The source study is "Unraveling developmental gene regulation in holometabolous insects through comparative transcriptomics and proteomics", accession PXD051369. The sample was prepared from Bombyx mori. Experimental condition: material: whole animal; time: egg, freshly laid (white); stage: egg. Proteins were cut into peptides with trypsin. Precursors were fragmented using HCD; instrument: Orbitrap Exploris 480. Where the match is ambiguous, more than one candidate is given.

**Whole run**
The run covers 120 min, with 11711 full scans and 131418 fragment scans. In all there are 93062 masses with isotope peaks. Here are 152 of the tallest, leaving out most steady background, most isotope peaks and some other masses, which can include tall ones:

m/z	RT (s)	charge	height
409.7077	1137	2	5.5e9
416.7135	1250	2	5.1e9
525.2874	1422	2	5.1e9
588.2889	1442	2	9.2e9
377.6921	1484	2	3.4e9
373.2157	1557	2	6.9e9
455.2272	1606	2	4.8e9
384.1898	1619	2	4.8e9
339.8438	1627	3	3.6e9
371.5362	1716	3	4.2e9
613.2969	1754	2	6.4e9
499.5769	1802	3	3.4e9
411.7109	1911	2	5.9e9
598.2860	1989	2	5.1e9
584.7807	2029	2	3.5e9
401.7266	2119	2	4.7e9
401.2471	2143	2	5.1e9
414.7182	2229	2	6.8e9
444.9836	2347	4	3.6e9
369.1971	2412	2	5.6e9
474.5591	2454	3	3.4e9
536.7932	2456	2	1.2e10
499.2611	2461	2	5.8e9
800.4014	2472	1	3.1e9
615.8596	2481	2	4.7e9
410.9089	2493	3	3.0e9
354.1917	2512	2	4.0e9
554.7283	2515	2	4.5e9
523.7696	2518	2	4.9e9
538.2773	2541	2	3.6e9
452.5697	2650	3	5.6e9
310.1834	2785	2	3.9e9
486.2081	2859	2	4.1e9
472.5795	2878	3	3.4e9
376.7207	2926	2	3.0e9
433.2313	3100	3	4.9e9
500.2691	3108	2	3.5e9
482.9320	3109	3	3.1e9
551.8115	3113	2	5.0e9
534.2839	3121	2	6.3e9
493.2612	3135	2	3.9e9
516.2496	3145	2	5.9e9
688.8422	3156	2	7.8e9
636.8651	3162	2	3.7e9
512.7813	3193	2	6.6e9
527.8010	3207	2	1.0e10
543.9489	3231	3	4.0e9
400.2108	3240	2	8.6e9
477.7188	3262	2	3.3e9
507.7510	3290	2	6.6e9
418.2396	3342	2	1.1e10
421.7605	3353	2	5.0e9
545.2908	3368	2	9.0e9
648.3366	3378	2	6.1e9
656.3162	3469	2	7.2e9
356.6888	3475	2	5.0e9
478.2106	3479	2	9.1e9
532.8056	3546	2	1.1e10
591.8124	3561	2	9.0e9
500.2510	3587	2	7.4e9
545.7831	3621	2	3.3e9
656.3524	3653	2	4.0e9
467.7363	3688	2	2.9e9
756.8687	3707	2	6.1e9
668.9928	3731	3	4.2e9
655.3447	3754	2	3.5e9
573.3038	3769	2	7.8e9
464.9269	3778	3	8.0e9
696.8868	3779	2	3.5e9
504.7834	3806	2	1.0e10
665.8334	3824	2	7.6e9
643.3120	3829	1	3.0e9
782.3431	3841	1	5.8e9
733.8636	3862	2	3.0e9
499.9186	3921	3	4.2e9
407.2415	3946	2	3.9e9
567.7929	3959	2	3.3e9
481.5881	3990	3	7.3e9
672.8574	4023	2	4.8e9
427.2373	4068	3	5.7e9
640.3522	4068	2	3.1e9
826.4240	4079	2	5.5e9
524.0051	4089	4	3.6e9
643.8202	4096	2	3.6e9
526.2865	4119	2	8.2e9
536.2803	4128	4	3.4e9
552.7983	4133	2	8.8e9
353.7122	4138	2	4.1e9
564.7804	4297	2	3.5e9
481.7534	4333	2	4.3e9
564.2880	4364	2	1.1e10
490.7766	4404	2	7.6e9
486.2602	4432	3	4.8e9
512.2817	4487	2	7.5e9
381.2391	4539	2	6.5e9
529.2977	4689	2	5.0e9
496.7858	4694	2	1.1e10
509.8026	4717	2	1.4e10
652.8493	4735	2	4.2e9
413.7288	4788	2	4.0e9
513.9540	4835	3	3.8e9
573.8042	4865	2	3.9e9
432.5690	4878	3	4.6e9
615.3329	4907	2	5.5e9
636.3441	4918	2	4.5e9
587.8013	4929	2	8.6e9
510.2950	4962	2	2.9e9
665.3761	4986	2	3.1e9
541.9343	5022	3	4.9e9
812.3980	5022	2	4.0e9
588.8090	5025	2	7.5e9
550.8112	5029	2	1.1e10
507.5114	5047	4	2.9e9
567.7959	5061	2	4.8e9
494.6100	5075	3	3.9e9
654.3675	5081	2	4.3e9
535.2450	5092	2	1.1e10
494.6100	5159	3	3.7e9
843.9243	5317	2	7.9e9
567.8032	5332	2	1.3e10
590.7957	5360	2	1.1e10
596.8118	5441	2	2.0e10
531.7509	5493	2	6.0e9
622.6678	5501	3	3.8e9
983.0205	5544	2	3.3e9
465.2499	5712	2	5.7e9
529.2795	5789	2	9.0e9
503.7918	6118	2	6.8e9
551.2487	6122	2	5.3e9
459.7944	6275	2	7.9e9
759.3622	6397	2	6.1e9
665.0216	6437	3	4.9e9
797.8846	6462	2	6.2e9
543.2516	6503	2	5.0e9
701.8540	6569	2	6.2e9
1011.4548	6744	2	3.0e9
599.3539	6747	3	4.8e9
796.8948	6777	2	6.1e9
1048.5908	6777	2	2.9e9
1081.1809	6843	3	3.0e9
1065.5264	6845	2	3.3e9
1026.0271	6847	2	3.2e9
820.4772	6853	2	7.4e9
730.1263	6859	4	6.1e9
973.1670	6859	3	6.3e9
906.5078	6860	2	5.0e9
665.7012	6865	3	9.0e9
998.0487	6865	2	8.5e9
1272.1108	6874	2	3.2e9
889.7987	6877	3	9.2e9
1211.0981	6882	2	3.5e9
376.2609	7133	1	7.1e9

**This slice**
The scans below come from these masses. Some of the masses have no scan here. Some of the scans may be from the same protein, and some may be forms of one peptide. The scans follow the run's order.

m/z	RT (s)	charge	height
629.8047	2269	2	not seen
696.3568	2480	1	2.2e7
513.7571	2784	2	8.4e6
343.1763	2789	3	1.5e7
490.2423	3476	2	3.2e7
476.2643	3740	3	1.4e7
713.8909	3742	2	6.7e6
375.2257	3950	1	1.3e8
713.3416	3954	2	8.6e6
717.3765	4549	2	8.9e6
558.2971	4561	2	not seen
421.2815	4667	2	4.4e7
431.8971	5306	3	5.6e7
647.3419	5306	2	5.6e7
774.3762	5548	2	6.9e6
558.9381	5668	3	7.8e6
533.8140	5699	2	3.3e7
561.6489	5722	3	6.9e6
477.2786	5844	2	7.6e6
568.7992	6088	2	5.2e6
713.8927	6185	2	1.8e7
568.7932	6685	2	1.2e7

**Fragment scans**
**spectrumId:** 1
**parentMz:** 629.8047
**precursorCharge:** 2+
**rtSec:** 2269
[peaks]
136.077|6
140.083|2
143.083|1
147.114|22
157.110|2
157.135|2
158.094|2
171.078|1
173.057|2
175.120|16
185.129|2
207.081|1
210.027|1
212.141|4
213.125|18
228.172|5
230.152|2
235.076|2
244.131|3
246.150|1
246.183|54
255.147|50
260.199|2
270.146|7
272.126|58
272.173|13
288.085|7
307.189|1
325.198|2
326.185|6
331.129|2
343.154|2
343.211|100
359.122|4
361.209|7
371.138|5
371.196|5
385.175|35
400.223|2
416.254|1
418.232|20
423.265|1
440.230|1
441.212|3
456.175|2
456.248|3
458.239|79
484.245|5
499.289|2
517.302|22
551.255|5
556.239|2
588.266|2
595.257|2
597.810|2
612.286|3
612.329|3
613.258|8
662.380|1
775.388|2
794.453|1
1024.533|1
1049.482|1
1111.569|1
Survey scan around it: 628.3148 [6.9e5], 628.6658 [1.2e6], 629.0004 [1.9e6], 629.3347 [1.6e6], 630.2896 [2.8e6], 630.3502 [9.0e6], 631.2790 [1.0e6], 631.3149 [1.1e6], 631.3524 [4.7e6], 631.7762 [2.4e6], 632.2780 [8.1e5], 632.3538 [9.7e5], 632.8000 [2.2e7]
Peak annotations: no assignments
Best match: none found

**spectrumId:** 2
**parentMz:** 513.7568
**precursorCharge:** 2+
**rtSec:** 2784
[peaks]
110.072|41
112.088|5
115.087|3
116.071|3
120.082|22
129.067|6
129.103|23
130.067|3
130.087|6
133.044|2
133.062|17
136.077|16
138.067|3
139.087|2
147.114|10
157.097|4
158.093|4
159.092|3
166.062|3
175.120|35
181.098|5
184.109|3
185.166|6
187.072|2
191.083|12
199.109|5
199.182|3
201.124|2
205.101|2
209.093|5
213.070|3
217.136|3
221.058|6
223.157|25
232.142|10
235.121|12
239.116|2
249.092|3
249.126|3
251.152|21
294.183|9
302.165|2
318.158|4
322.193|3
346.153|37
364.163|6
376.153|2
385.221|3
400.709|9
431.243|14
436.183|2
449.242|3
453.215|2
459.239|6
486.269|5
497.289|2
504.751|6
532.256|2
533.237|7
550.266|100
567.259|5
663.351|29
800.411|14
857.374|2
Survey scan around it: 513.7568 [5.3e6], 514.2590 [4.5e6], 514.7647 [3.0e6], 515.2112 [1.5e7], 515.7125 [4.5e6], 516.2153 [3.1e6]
Peak annotations: 110.072 = Imm-H, 112.088 = Imm-R-17, 136.077 = Imm-Y, 158.093 = y1-17, 175.120 = y1, 199.109 = a2, 209.093 = b2-18, 223.157 = internal HL-28, 235.121 = internal PH, 251.152 = internal HL, 346.153 = b3-18, 364.163 = b3, 376.153 = internal PYD, 400.709 = y6^2+, 436.183 = y3-17, 453.215 = y3, 459.239 = b4-18, 504.751 = precursor-18^2+, 532.256 = y4-18, 533.237 = y4-17, 550.266 = y4, 663.351 = y5, 800.411 = y6
Best match: EPHLPYDR - 0.99
From: Rieske domain-containing protein (A0A8R2AIR2)

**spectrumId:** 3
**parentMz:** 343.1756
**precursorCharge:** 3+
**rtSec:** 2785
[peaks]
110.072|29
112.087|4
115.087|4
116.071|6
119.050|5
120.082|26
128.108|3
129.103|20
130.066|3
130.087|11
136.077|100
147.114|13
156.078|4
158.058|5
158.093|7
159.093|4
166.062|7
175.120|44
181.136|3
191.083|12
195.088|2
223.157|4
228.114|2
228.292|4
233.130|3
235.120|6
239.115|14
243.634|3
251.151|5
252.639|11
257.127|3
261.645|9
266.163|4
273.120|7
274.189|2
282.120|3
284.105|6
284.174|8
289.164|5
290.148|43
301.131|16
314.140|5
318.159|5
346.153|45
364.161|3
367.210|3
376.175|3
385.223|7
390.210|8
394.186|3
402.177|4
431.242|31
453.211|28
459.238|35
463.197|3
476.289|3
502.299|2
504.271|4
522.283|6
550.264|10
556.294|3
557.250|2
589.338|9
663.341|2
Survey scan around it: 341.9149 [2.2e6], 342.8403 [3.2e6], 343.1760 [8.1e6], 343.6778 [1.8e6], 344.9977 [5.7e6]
Peak annotations: 110.072 = Imm-H, 112.087 = Imm-R-17, 136.077 = Imm-Y, 158.093 = y1-17, 175.120 = y1, 223.157 = internal HL-28, 235.120 = internal PH, 251.151 = internal HL, 273.120 = y2-17, 290.148 = y2, 346.153 = b3-18, 364.161 = b3, 453.211 = y3, 459.238 = b4-18, 550.264 = y4, 556.294 = b5-18, 663.341 = y5
Best match: EPHLPYDR with an M+1 precursor - 0.99
From: Rieske domain-containing protein (A0A8R2AIR2)

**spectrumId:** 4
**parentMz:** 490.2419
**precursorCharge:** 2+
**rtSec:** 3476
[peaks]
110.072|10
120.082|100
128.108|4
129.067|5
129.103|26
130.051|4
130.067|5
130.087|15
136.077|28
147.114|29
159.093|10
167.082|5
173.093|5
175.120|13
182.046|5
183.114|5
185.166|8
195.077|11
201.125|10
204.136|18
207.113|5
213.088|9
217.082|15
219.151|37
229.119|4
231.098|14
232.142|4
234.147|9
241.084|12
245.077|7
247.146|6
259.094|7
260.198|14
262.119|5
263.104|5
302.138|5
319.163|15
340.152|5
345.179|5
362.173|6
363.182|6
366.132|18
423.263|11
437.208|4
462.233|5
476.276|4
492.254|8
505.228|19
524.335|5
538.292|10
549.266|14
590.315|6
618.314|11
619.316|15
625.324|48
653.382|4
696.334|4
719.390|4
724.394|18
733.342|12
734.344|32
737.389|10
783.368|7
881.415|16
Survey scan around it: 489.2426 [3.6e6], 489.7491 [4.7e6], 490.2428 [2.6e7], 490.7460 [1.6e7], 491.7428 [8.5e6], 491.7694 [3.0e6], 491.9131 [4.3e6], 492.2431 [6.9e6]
Peak annotations: 120.082 = Imm-F, 129.103 = y1-18, 130.087 = y1-17, 147.114 = y1, 204.136 = y2, 219.151 = a2, 247.146 = b2, 302.138 = y3-17, 319.163 = y3, 362.173 = b3, 505.228 = y5, 618.314 = y6, 733.342 = y7
Best match: VFDIGEDGK - 0.99
From: Rieske domain-containing protein (A0A8R2AIR2)

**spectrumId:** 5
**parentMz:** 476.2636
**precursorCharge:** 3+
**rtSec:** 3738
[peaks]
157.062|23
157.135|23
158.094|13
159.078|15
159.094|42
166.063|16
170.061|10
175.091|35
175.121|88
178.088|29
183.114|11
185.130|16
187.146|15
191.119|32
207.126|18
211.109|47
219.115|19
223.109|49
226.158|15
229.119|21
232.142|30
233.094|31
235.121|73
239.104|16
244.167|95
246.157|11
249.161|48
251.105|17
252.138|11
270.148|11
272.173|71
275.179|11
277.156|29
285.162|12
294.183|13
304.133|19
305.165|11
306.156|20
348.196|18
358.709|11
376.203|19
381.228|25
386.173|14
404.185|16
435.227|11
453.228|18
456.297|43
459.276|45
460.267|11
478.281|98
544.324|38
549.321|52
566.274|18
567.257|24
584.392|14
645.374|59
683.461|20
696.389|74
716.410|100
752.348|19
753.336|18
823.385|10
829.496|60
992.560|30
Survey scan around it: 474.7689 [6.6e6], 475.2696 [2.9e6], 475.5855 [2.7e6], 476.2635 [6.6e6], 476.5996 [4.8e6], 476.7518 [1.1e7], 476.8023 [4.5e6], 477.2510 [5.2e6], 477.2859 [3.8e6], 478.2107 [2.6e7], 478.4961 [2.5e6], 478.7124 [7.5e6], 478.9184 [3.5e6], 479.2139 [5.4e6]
Peak annotations: 158.094 = y1-17, 175.121 = y1, 223.109 = a2, 233.094 = b2-18, 251.105 = b2, 272.173 = y2, 304.133 = b3-18, 348.196 = internal ALY, 358.709 = y7^2+, 435.227 = b4, 544.324 = y5, 645.374 = y6, 716.410 = y7, 829.496 = y8, 992.560 = y9
Best match: YSALYLATGSKPR - 0.99
From: Rieske domain-containing protein (A0A8R2AIR2)

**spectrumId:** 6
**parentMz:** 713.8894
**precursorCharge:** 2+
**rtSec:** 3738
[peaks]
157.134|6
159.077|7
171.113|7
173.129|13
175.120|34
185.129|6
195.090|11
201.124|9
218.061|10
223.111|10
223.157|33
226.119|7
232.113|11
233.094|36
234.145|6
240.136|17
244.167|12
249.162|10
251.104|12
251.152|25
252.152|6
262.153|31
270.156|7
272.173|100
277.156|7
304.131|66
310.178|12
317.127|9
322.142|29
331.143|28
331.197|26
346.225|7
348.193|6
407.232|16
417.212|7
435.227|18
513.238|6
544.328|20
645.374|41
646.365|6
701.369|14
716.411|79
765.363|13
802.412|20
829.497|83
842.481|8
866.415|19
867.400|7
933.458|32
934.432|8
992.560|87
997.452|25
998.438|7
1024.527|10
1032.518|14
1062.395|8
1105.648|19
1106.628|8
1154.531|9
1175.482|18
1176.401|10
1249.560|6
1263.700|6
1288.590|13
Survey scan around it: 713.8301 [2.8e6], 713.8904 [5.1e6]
The same neutral mass as scan 5, in a different charge state and at about the same time. The peaks in common include that scan's b4, y1, y2, y5, y6, y7, y8 and y9.
Peak annotations: 157.134 = internal AL-28, 159.077 = internal SA, 175.120 = y1, 185.129 = internal AL, 223.111 = a2, 233.094 = b2-18, 249.162 = internal LY-28, 251.104 = b2, 272.173 = y2, 277.156 = internal LY, 304.131 = b3-18, 322.142 = b3, 348.193 = internal ALY, 407.232 = a4, 417.212 = b4-18, 435.227 = b4, 544.328 = y5, 645.374 = y6, 716.411 = y7, 829.497 = y8, 992.560 = y9, 1105.648 = y10
Best match: YSALYLATGSKPR - 0.99
From: Rieske domain-containing protein (A0A8R2AIR2)

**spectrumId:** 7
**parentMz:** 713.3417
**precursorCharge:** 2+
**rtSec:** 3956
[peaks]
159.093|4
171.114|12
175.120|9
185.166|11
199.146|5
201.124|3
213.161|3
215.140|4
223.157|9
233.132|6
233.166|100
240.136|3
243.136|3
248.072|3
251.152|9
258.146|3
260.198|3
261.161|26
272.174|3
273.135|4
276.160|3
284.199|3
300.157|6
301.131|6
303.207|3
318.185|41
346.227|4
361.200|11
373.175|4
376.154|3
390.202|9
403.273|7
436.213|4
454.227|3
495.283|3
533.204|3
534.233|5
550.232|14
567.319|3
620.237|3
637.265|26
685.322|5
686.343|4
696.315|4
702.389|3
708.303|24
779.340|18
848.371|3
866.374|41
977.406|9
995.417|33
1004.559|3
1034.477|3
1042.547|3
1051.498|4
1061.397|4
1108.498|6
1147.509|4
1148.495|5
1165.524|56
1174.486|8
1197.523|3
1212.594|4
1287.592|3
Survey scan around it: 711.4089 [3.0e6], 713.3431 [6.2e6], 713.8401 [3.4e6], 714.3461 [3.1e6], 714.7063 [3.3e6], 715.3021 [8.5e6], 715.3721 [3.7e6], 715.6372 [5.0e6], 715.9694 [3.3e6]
Peak annotations: 171.114 = internal IG, 215.140 = internal LE-28, 233.166 = a2, 243.136 = internal LE, 248.072 = internal SC[Carbamidomethyl], 258.146 = y2-18, 261.161 = b2, 276.160 = y2, 284.199 = internal IGL, 300.157 = internal GLE, 318.185 = b3, 373.175 = y3-17, 390.202 = y3, 533.204 = y4-17, 550.232 = y4, 620.237 = y5-17, 637.265 = y5, 708.303 = y6, 779.340 = y7, 848.371 = y8-18, 866.374 = y8, 977.406 = y9-18, 995.417 = y9, 1108.498 = y10, 1147.509 = y11-18, 1148.495 = y11-17, 1165.524 = y11
Best match: FIGLESAASC[Carbamidomethyl]NEK - 0.99
From: Rieske domain-containing protein (A0A8R2AIR2)

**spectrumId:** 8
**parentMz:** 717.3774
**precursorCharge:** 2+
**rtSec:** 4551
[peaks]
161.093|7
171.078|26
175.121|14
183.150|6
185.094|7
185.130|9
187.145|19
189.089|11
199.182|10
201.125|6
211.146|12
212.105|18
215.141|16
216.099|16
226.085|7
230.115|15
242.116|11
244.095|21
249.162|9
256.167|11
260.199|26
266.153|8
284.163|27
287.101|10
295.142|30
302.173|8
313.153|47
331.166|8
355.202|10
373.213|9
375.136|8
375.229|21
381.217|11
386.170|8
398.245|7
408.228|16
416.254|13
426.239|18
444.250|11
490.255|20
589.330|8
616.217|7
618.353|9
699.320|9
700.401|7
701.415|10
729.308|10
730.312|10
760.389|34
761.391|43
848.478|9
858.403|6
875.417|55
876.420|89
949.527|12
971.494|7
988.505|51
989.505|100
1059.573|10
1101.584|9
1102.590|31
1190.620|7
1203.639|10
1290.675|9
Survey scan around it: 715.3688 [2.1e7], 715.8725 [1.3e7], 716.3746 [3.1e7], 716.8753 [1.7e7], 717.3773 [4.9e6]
Peak annotations: 212.105 = b3-18, 230.115 = b3, 260.199 = y2, 284.163 = internal STL-18, 287.101 = internal DGN, 302.173 = internal STL, 313.153 = b4-18, 331.166 = b4, 373.213 = internal ASTL, 375.229 = y3, 386.170 = internal DGNV, 416.254 = a5, 426.239 = b5-18, 444.250 = b5, 490.255 = y4, 589.330 = y5, 760.389 = y7, 761.391 = y7 13C, 875.417 = y8, 876.420 = y8 13C, 988.505 = y9, 989.505 = y9 13C, 1101.584 = y10, 1102.590 = y10 13C
Best match: AASTLIDGNVDDLK with an M+2 precursor - 0.99
From: Rieske domain-containing protein (A0A8R2AIR2)

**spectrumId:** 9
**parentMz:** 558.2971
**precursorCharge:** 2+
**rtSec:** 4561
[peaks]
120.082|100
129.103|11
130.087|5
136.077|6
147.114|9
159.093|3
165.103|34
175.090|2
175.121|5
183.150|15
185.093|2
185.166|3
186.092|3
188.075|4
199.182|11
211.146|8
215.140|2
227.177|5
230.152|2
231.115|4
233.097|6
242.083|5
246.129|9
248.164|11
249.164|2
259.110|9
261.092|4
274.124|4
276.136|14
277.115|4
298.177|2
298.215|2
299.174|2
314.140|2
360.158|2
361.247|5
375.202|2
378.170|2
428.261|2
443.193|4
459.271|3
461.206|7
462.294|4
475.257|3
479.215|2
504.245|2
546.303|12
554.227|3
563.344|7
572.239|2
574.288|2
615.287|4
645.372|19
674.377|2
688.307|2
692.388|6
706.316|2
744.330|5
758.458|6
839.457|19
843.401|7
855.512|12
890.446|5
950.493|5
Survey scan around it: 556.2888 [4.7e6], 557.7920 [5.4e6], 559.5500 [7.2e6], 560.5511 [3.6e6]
Peak annotations: 120.082 = Imm-F, 129.103 = y1-18, 130.087 = y1-17, 147.114 = y1, 215.140 = internal TI, 230.152 = y2-18, 248.164 = y2, 259.110 = b2-17, 276.136 = b2, 360.158 = internal FET-18, 361.247 = y3, 378.170 = internal FET, 462.294 = y4, 475.257 = y8-18^2+, 479.215 = internal FETT, 563.344 = y5, 674.377 = y6-18, 692.388 = y6, 839.457 = y7, 950.493 = y8-17
Best match: FQFETTITK with an M+1 precursor - 0.99
From: Rieske domain-containing protein (A0A8R2AIR2)

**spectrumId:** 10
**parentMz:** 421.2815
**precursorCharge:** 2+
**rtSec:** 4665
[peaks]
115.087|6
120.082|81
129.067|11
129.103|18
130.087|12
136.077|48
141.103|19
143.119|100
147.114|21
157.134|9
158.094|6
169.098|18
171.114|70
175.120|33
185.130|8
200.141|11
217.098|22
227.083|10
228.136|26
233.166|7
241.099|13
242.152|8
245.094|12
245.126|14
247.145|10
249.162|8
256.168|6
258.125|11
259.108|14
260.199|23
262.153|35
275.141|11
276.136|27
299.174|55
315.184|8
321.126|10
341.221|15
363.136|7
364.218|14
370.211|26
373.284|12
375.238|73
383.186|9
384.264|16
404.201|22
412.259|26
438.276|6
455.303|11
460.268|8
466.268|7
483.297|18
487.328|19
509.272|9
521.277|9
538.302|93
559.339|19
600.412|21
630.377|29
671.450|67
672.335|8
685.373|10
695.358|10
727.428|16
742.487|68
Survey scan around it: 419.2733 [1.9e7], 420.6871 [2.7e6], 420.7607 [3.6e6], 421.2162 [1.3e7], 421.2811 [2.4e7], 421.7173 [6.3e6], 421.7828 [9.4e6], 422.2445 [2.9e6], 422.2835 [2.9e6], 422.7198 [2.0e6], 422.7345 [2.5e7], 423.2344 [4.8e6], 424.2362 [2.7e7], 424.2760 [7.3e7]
Peak annotations: 129.103 = y1-18, 130.087 = y1-17, 143.119 = a2, 147.114 = y1, 171.114 = b2, 242.152 = b3, 256.168 = internal AAL, 260.199 = y2, 299.174 = internal ALN, 341.221 = internal LNI, 370.211 = internal AALN, 373.284 = y3, 412.259 = internal ALNI, 487.328 = y4, 600.412 = y5, 671.450 = y6, 742.487 = y7
Best match: VAALNILK - 0.98
From: Rieske domain-containing protein (A0A8R2AIR2)

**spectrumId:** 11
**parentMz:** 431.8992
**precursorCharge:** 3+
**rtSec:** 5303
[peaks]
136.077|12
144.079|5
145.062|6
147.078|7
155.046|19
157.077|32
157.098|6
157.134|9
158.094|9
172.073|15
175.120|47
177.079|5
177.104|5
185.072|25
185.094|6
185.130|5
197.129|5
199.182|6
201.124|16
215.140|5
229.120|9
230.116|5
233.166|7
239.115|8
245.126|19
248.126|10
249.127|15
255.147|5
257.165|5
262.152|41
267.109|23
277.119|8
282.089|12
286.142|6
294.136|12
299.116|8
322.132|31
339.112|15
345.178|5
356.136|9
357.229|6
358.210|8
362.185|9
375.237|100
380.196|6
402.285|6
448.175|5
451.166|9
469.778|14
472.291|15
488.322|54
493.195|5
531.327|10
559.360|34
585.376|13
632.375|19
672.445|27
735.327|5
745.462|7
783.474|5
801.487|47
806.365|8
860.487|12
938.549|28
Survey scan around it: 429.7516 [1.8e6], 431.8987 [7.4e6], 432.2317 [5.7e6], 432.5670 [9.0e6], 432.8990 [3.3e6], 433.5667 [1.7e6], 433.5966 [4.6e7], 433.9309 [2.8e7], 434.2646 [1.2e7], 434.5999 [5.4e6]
Peak annotations: 145.062 = a2, 155.046 = b2-18, 158.094 = y1-17, 175.120 = y1, 257.165 = y4-18^2+, 402.285 = y3, 531.327 = y4, 632.375 = y5, 745.462 = y6, 860.487 = y7
Best match: DGFLDLTEVKR with an M+1 precursor - 0.85
From: EF-hand domain-containing protein (A0A8R1WK95)

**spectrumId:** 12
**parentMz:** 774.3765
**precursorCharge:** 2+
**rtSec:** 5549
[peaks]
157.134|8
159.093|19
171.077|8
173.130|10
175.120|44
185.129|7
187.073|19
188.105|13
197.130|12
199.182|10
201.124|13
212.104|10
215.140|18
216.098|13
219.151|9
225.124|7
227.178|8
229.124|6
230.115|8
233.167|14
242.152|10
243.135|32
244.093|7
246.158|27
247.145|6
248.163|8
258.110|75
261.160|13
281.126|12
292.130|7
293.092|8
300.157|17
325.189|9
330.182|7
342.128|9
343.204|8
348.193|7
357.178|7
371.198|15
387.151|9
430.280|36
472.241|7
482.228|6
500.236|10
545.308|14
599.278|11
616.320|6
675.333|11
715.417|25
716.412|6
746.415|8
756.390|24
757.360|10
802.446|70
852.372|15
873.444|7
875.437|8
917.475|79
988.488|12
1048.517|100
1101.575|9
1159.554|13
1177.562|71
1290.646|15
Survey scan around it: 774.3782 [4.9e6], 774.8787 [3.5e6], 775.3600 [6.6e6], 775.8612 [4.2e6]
Peak annotations: 157.134 = internal AL-28, 175.120 = y1, 185.129 = internal AL, 187.073 = internal GE, 215.140 = internal EL-28, 225.124 = internal EL-18, 230.115 = a3, 243.135 = internal EL, 246.158 = y2, 258.110 = b3, 300.157 = internal GEL, 357.178 = internal GLDA, 371.198 = b4, 430.280 = y4, 472.241 = a5, 482.228 = b5-18, 500.236 = b5, 545.308 = y5, 715.417 = y7, 802.446 = y8, 917.475 = y9, 1048.517 = y10, 1159.554 = y11-18, 1177.562 = y11, 1290.646 = y12
Best match: AGELEMDSGLDALAR - 0.99
From: EF-hand domain-containing protein (A0A8R1WK95)

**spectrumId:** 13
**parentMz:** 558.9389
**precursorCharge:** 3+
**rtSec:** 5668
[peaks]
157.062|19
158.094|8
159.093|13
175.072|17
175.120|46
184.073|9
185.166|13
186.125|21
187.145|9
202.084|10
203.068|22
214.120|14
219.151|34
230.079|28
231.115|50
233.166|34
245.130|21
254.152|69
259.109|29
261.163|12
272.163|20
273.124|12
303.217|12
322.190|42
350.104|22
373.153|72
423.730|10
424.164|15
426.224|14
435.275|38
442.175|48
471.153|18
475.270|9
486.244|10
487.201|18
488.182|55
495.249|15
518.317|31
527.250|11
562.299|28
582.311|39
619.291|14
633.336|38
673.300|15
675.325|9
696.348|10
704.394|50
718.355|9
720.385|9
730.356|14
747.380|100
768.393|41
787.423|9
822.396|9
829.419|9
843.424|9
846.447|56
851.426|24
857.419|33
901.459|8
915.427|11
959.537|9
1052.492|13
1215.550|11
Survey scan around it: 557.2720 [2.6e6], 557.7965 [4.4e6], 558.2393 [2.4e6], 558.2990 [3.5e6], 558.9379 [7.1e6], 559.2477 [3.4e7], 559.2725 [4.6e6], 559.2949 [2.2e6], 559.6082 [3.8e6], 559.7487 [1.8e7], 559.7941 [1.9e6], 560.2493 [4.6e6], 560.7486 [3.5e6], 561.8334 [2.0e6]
Peak annotations: 158.094 = y1-17, 175.120 = y1, 219.151 = a2, 675.325 = y5, 822.396 = y6, 1052.492 = y8, 1215.550 = y9
Best match: FVNVYTEFHEFSR - 0.90
From: EF-hand domain-containing protein (A0A8R1WK95)
Probable second peptide in the scan: SDM[Oxidation]WM[Oxidation]IFR, charge 2, m/z 559.25; its peaks: 203.068 = b2, 322.190 = y2, 350.104 = b3, 435.275 = y3, 582.311 = y4, 768.393 = y5, 915.427 = y6

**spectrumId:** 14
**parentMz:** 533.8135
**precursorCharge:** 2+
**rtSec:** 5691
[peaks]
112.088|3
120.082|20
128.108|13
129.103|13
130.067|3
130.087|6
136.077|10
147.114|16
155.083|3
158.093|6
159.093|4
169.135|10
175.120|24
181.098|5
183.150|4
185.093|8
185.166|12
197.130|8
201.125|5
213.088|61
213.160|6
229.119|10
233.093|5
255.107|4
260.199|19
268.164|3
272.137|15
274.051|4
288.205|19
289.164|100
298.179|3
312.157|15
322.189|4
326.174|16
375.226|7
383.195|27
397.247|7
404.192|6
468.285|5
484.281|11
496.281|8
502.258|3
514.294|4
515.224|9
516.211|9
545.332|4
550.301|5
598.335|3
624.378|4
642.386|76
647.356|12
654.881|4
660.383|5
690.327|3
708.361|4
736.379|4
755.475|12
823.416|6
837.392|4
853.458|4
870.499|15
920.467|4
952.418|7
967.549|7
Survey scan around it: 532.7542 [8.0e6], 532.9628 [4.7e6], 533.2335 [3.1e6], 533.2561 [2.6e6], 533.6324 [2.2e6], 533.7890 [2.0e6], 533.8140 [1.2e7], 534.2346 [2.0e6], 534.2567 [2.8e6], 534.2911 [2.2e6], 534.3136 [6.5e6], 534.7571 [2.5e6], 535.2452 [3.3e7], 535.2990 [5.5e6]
Peak annotations: 129.103 = y1-18, 130.087 = y1-17, 147.114 = y1, 169.135 = a2, 197.130 = b2, 260.199 = y2, 312.157 = b3, 326.174 = internal PDI, 375.226 = y3, 383.195 = internal DIPG, 484.281 = y9^2+, 496.281 = internal PGIDL, 545.332 = y5, 624.378 = y6-18, 642.386 = y6, 755.475 = y7, 870.499 = y8, 967.549 = y9
Best match: VPDIPGIDLK - 0.99
From: Rieske domain-containing protein (A0A8R2AIR2)

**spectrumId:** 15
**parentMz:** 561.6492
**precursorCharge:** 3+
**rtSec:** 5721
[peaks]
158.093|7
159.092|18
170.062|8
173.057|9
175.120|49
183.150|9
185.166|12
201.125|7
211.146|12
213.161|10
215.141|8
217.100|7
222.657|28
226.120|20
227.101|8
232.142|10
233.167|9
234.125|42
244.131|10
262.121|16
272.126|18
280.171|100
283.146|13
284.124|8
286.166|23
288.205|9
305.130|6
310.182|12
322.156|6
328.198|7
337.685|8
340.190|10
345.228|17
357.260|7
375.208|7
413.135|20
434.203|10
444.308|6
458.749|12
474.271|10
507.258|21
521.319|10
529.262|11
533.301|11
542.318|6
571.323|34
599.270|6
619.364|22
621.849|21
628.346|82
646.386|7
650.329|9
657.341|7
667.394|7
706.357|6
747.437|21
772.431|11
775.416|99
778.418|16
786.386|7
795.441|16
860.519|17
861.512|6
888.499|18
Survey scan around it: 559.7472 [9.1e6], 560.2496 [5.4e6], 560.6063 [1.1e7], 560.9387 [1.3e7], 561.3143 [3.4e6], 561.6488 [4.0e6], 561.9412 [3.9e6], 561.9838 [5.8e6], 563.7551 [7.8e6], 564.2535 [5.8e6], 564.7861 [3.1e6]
Peak annotations: 158.093 = y1-17, 175.120 = y1, 232.142 = y2, 284.124 = internal GPE, 286.166 = y5^2+, 328.198 = b3, 340.190 = internal PLE, 345.228 = y3, 474.271 = y4, 571.323 = y5, 628.346 = y6, 775.416 = y7, 778.418 = b7-17, 795.441 = b7, 888.499 = y8
Best match: QKAPLEQIFGPEIGR - 0.99
From: Rieske domain-containing protein (A0A8R2AIR2)
Probable second peptide in the scan: NFITISDALK, charge 2, m/z 561.32; its peaks: 262.121 = b2, 375.208 = b3, 533.301 = y5, 646.386 = y6, 860.519 = y8

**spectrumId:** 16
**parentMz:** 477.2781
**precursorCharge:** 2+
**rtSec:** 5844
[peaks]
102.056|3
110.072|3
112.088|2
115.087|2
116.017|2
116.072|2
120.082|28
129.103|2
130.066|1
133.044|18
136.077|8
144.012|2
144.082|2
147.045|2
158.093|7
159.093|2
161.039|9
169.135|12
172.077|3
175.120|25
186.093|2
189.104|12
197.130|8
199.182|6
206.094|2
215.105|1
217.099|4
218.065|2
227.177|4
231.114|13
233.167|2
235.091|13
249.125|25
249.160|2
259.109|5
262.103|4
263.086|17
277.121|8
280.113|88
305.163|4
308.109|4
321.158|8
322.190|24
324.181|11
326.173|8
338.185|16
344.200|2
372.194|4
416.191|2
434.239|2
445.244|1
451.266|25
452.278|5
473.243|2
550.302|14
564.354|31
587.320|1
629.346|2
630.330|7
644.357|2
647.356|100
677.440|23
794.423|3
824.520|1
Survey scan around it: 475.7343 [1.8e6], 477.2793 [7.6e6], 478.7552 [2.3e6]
Peak annotations: 102.056 = a1, 112.088 = Imm-R-17, 120.082 = Imm-F, 136.077 = Imm-Y, 158.093 = y1-17, 175.120 = y1, 249.125 = a2, 259.109 = b2-18, 277.121 = b2, 321.158 = y2-17, 338.185 = y2, 372.194 = b3-18, 434.239 = y3-17, 451.266 = y3, 564.354 = y4, 677.440 = y5
Best match: EFLLIYR - 0.99
From: EF-hand domain-containing protein (A0A8R1WK95)

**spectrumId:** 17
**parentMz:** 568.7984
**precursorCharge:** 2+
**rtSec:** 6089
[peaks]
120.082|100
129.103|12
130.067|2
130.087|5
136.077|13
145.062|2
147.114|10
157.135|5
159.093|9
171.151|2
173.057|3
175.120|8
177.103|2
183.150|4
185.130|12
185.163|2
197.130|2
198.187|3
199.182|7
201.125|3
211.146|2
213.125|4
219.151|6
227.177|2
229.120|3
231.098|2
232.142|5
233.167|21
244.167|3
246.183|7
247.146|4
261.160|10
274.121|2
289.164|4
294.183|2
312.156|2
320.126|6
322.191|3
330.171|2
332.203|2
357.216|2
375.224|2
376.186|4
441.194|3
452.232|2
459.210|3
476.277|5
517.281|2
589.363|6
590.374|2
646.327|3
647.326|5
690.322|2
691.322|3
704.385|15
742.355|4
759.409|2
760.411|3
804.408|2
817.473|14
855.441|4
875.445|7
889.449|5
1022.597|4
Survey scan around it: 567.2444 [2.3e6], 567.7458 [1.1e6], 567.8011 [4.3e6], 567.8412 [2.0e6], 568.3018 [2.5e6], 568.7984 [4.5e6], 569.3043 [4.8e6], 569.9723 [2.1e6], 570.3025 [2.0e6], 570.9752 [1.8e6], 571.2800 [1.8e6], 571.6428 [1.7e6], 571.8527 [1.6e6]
Peak annotations: 120.082 = Imm-F, 129.103 = y1-18, 130.087 = y1-17, 145.062 = a2, 147.114 = y1, 173.057 = b2, 201.125 = internal LD-28, 229.120 = internal LD, 231.098 = internal TE, 233.167 = internal FL-28, 246.183 = y2, 261.160 = internal FL, 320.126 = b3, 357.216 = y3-18, 375.224 = y3, 376.186 = internal FLD, 459.210 = internal DLTE, 476.277 = y4, 589.363 = y5, 704.385 = y6, 817.473 = y7
Best match: DGFLDLTEVK - 0.99
From: EF-hand domain-containing protein (A0A8R1WK95)

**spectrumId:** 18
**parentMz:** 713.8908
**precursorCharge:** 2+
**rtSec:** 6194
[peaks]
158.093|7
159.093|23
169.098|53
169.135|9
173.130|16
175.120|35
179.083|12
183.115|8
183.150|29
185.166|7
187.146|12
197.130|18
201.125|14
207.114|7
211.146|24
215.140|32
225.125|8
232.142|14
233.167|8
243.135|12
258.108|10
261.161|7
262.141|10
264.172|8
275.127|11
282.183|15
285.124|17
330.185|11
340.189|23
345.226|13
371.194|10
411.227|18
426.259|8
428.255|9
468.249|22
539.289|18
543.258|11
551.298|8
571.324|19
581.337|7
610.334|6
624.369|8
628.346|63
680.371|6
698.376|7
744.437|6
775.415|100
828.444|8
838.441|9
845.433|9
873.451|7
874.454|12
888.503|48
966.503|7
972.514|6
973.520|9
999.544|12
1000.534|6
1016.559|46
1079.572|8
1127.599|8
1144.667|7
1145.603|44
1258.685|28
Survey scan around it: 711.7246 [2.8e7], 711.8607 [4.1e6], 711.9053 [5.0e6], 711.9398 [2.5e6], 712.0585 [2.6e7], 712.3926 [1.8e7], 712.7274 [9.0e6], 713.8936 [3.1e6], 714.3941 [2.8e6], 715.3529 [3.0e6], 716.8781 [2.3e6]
Compared with scan 15, the neutral mass is about 256.16 Da lighter. Recurring here: that scan's y1, y2, y3, y5, y6, y7 and y8. Shifted by that mass: scan 15's b7 to 539.289 (b5 here).
Peak annotations: 158.093 = y1-17, 169.098 = b2, 175.120 = y1, 183.150 = internal PL-28, 211.146 = internal PL, 215.140 = internal LE-28, 225.125 = internal LE-18, 232.142 = y2, 233.167 = internal IF-28, 243.135 = internal LE, 258.108 = internal EQ, 261.161 = internal IF, 264.172 = b3-18, 282.183 = b3, 340.189 = internal PLE, 345.226 = y3, 371.194 = internal LEQ, 411.227 = b4, 468.249 = internal PLEQ, 539.289 = b5, 571.324 = y5, 581.337 = internal PLEQI, 610.334 = y6-18, 628.346 = y6, 775.415 = y7, 888.503 = y8, 1016.559 = y9, 1127.599 = y10-18, 1145.603 = y10, 1258.685 = y11
Best match: APLEQIFGPEIGR - 0.99
From: Rieske domain-containing protein (A0A8R2AIR2)

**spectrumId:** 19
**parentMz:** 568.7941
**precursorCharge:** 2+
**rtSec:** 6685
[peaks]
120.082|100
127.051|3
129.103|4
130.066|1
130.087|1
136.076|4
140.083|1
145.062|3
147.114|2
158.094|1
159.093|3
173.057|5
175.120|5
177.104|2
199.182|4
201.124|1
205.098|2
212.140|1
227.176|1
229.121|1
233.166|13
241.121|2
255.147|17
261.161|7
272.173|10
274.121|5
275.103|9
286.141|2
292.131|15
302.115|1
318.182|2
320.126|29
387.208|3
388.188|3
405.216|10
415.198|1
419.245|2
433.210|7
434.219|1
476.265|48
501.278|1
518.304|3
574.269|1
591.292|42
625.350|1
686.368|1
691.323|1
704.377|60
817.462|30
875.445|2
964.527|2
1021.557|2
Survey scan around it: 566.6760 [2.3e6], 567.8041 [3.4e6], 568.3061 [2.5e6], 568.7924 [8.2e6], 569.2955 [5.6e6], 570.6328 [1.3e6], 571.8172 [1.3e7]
Same precursor as scan 17, but 10 min later. Recurring here: that scan's b2, b3, y1, y4, y6 and y7.
Peak annotations: 120.082 = Imm-F, 129.103 = y1-18, 130.087 = y1-17, 145.062 = a2, 147.114 = y1, 173.057 = b2, 177.104 = internal GF-28, 201.124 = internal LD-28, 205.098 = internal GF, 229.121 = internal LD, 233.166 = internal FL-28, 261.161 = internal FL, 292.131 = a3, 302.115 = b3-18, 318.182 = internal GFL, 320.126 = b3, 405.216 = a4, 415.198 = b4-18, 433.210 = b4, 476.265 = y4, 686.368 = y6-18, 704.377 = y6, 817.462 = y7, 964.527 = y8, 1021.557 = y9
Best match: DGFLDLTEVK - 0.85
From: EF-hand domain-containing protein (A0A8R1WK95)

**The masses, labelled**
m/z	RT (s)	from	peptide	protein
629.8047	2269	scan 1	unknown	-
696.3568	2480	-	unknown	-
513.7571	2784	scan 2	EPHLPYDR	Rieske domain-containing protein (A0A8R2AIR2)
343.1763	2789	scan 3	EPHLPYDR with an M+1 precursor	Rieske domain-containing protein (A0A8R2AIR2)
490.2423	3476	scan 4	VFDIGEDGK	Rieske domain-containing protein (A0A8R2AIR2)
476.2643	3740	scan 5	YSALYLATGSKPR	Rieske domain-containing protein (A0A8R2AIR2)
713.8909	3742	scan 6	YSALYLATGSKPR	Rieske domain-containing protein (A0A8R2AIR2)
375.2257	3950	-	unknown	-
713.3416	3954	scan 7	FIGLESAASC[Carbamidomethyl]NEK	Rieske domain-containing protein (A0A8R2AIR2)
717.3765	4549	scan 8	AASTLIDGNVDDLK with an M+2 precursor	Rieske domain-containing protein (A0A8R2AIR2)
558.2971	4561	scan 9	FQFETTITK with an M+1 precursor	Rieske domain-containing protein (A0A8R2AIR2)
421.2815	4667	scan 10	VAALNILK	Rieske domain-containing protein (A0A8R2AIR2)
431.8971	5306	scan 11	DGFLDLTEVKR with an M+1 precursor	EF-hand domain-containing protein (A0A8R1WK95)
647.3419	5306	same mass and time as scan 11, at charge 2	DGFLDLTEVKR with an M+1 precursor	EF-hand domain-containing protein (A0A8R1WK95)
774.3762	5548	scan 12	AGELEMDSGLDALAR	EF-hand domain-containing protein (A0A8R1WK95)
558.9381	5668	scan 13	FVNVYTEFHEFSR	EF-hand domain-containing protein (A0A8R1WK95)
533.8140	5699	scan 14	VPDIPGIDLK	Rieske domain-containing protein (A0A8R2AIR2)
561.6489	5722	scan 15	QKAPLEQIFGPEIGR	Rieske domain-containing protein (A0A8R2AIR2)
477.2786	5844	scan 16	EFLLIYR	EF-hand domain-containing protein (A0A8R1WK95)
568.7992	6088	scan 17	DGFLDLTEVK	EF-hand domain-containing protein (A0A8R1WK95)
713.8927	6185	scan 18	APLEQIFGPEIGR	Rieske domain-containing protein (A0A8R2AIR2)
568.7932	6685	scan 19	DGFLDLTEVK	EF-hand domain-containing protein (A0A8R1WK95)

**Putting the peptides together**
- Scans 2, 3, 4, 5, 6, 7, 8, 9, 10, 14, 15 and 18: 10 peptides of Rieske domain-containing protein (A0A8R2AIR2). These scans cover residues 101-109, 241-248, 304-326, 359-371, 381-395, 408-416, 512-519 and 547-560 of its 614 residues.
- Scans 11, 12, 13, 16, 17 and 19: 5 peptides of EF-hand domain-containing protein (A0A8R1WK95). These scans cover residues 33-45, 63-73, 106-112 and 116-130 of its 195 residues.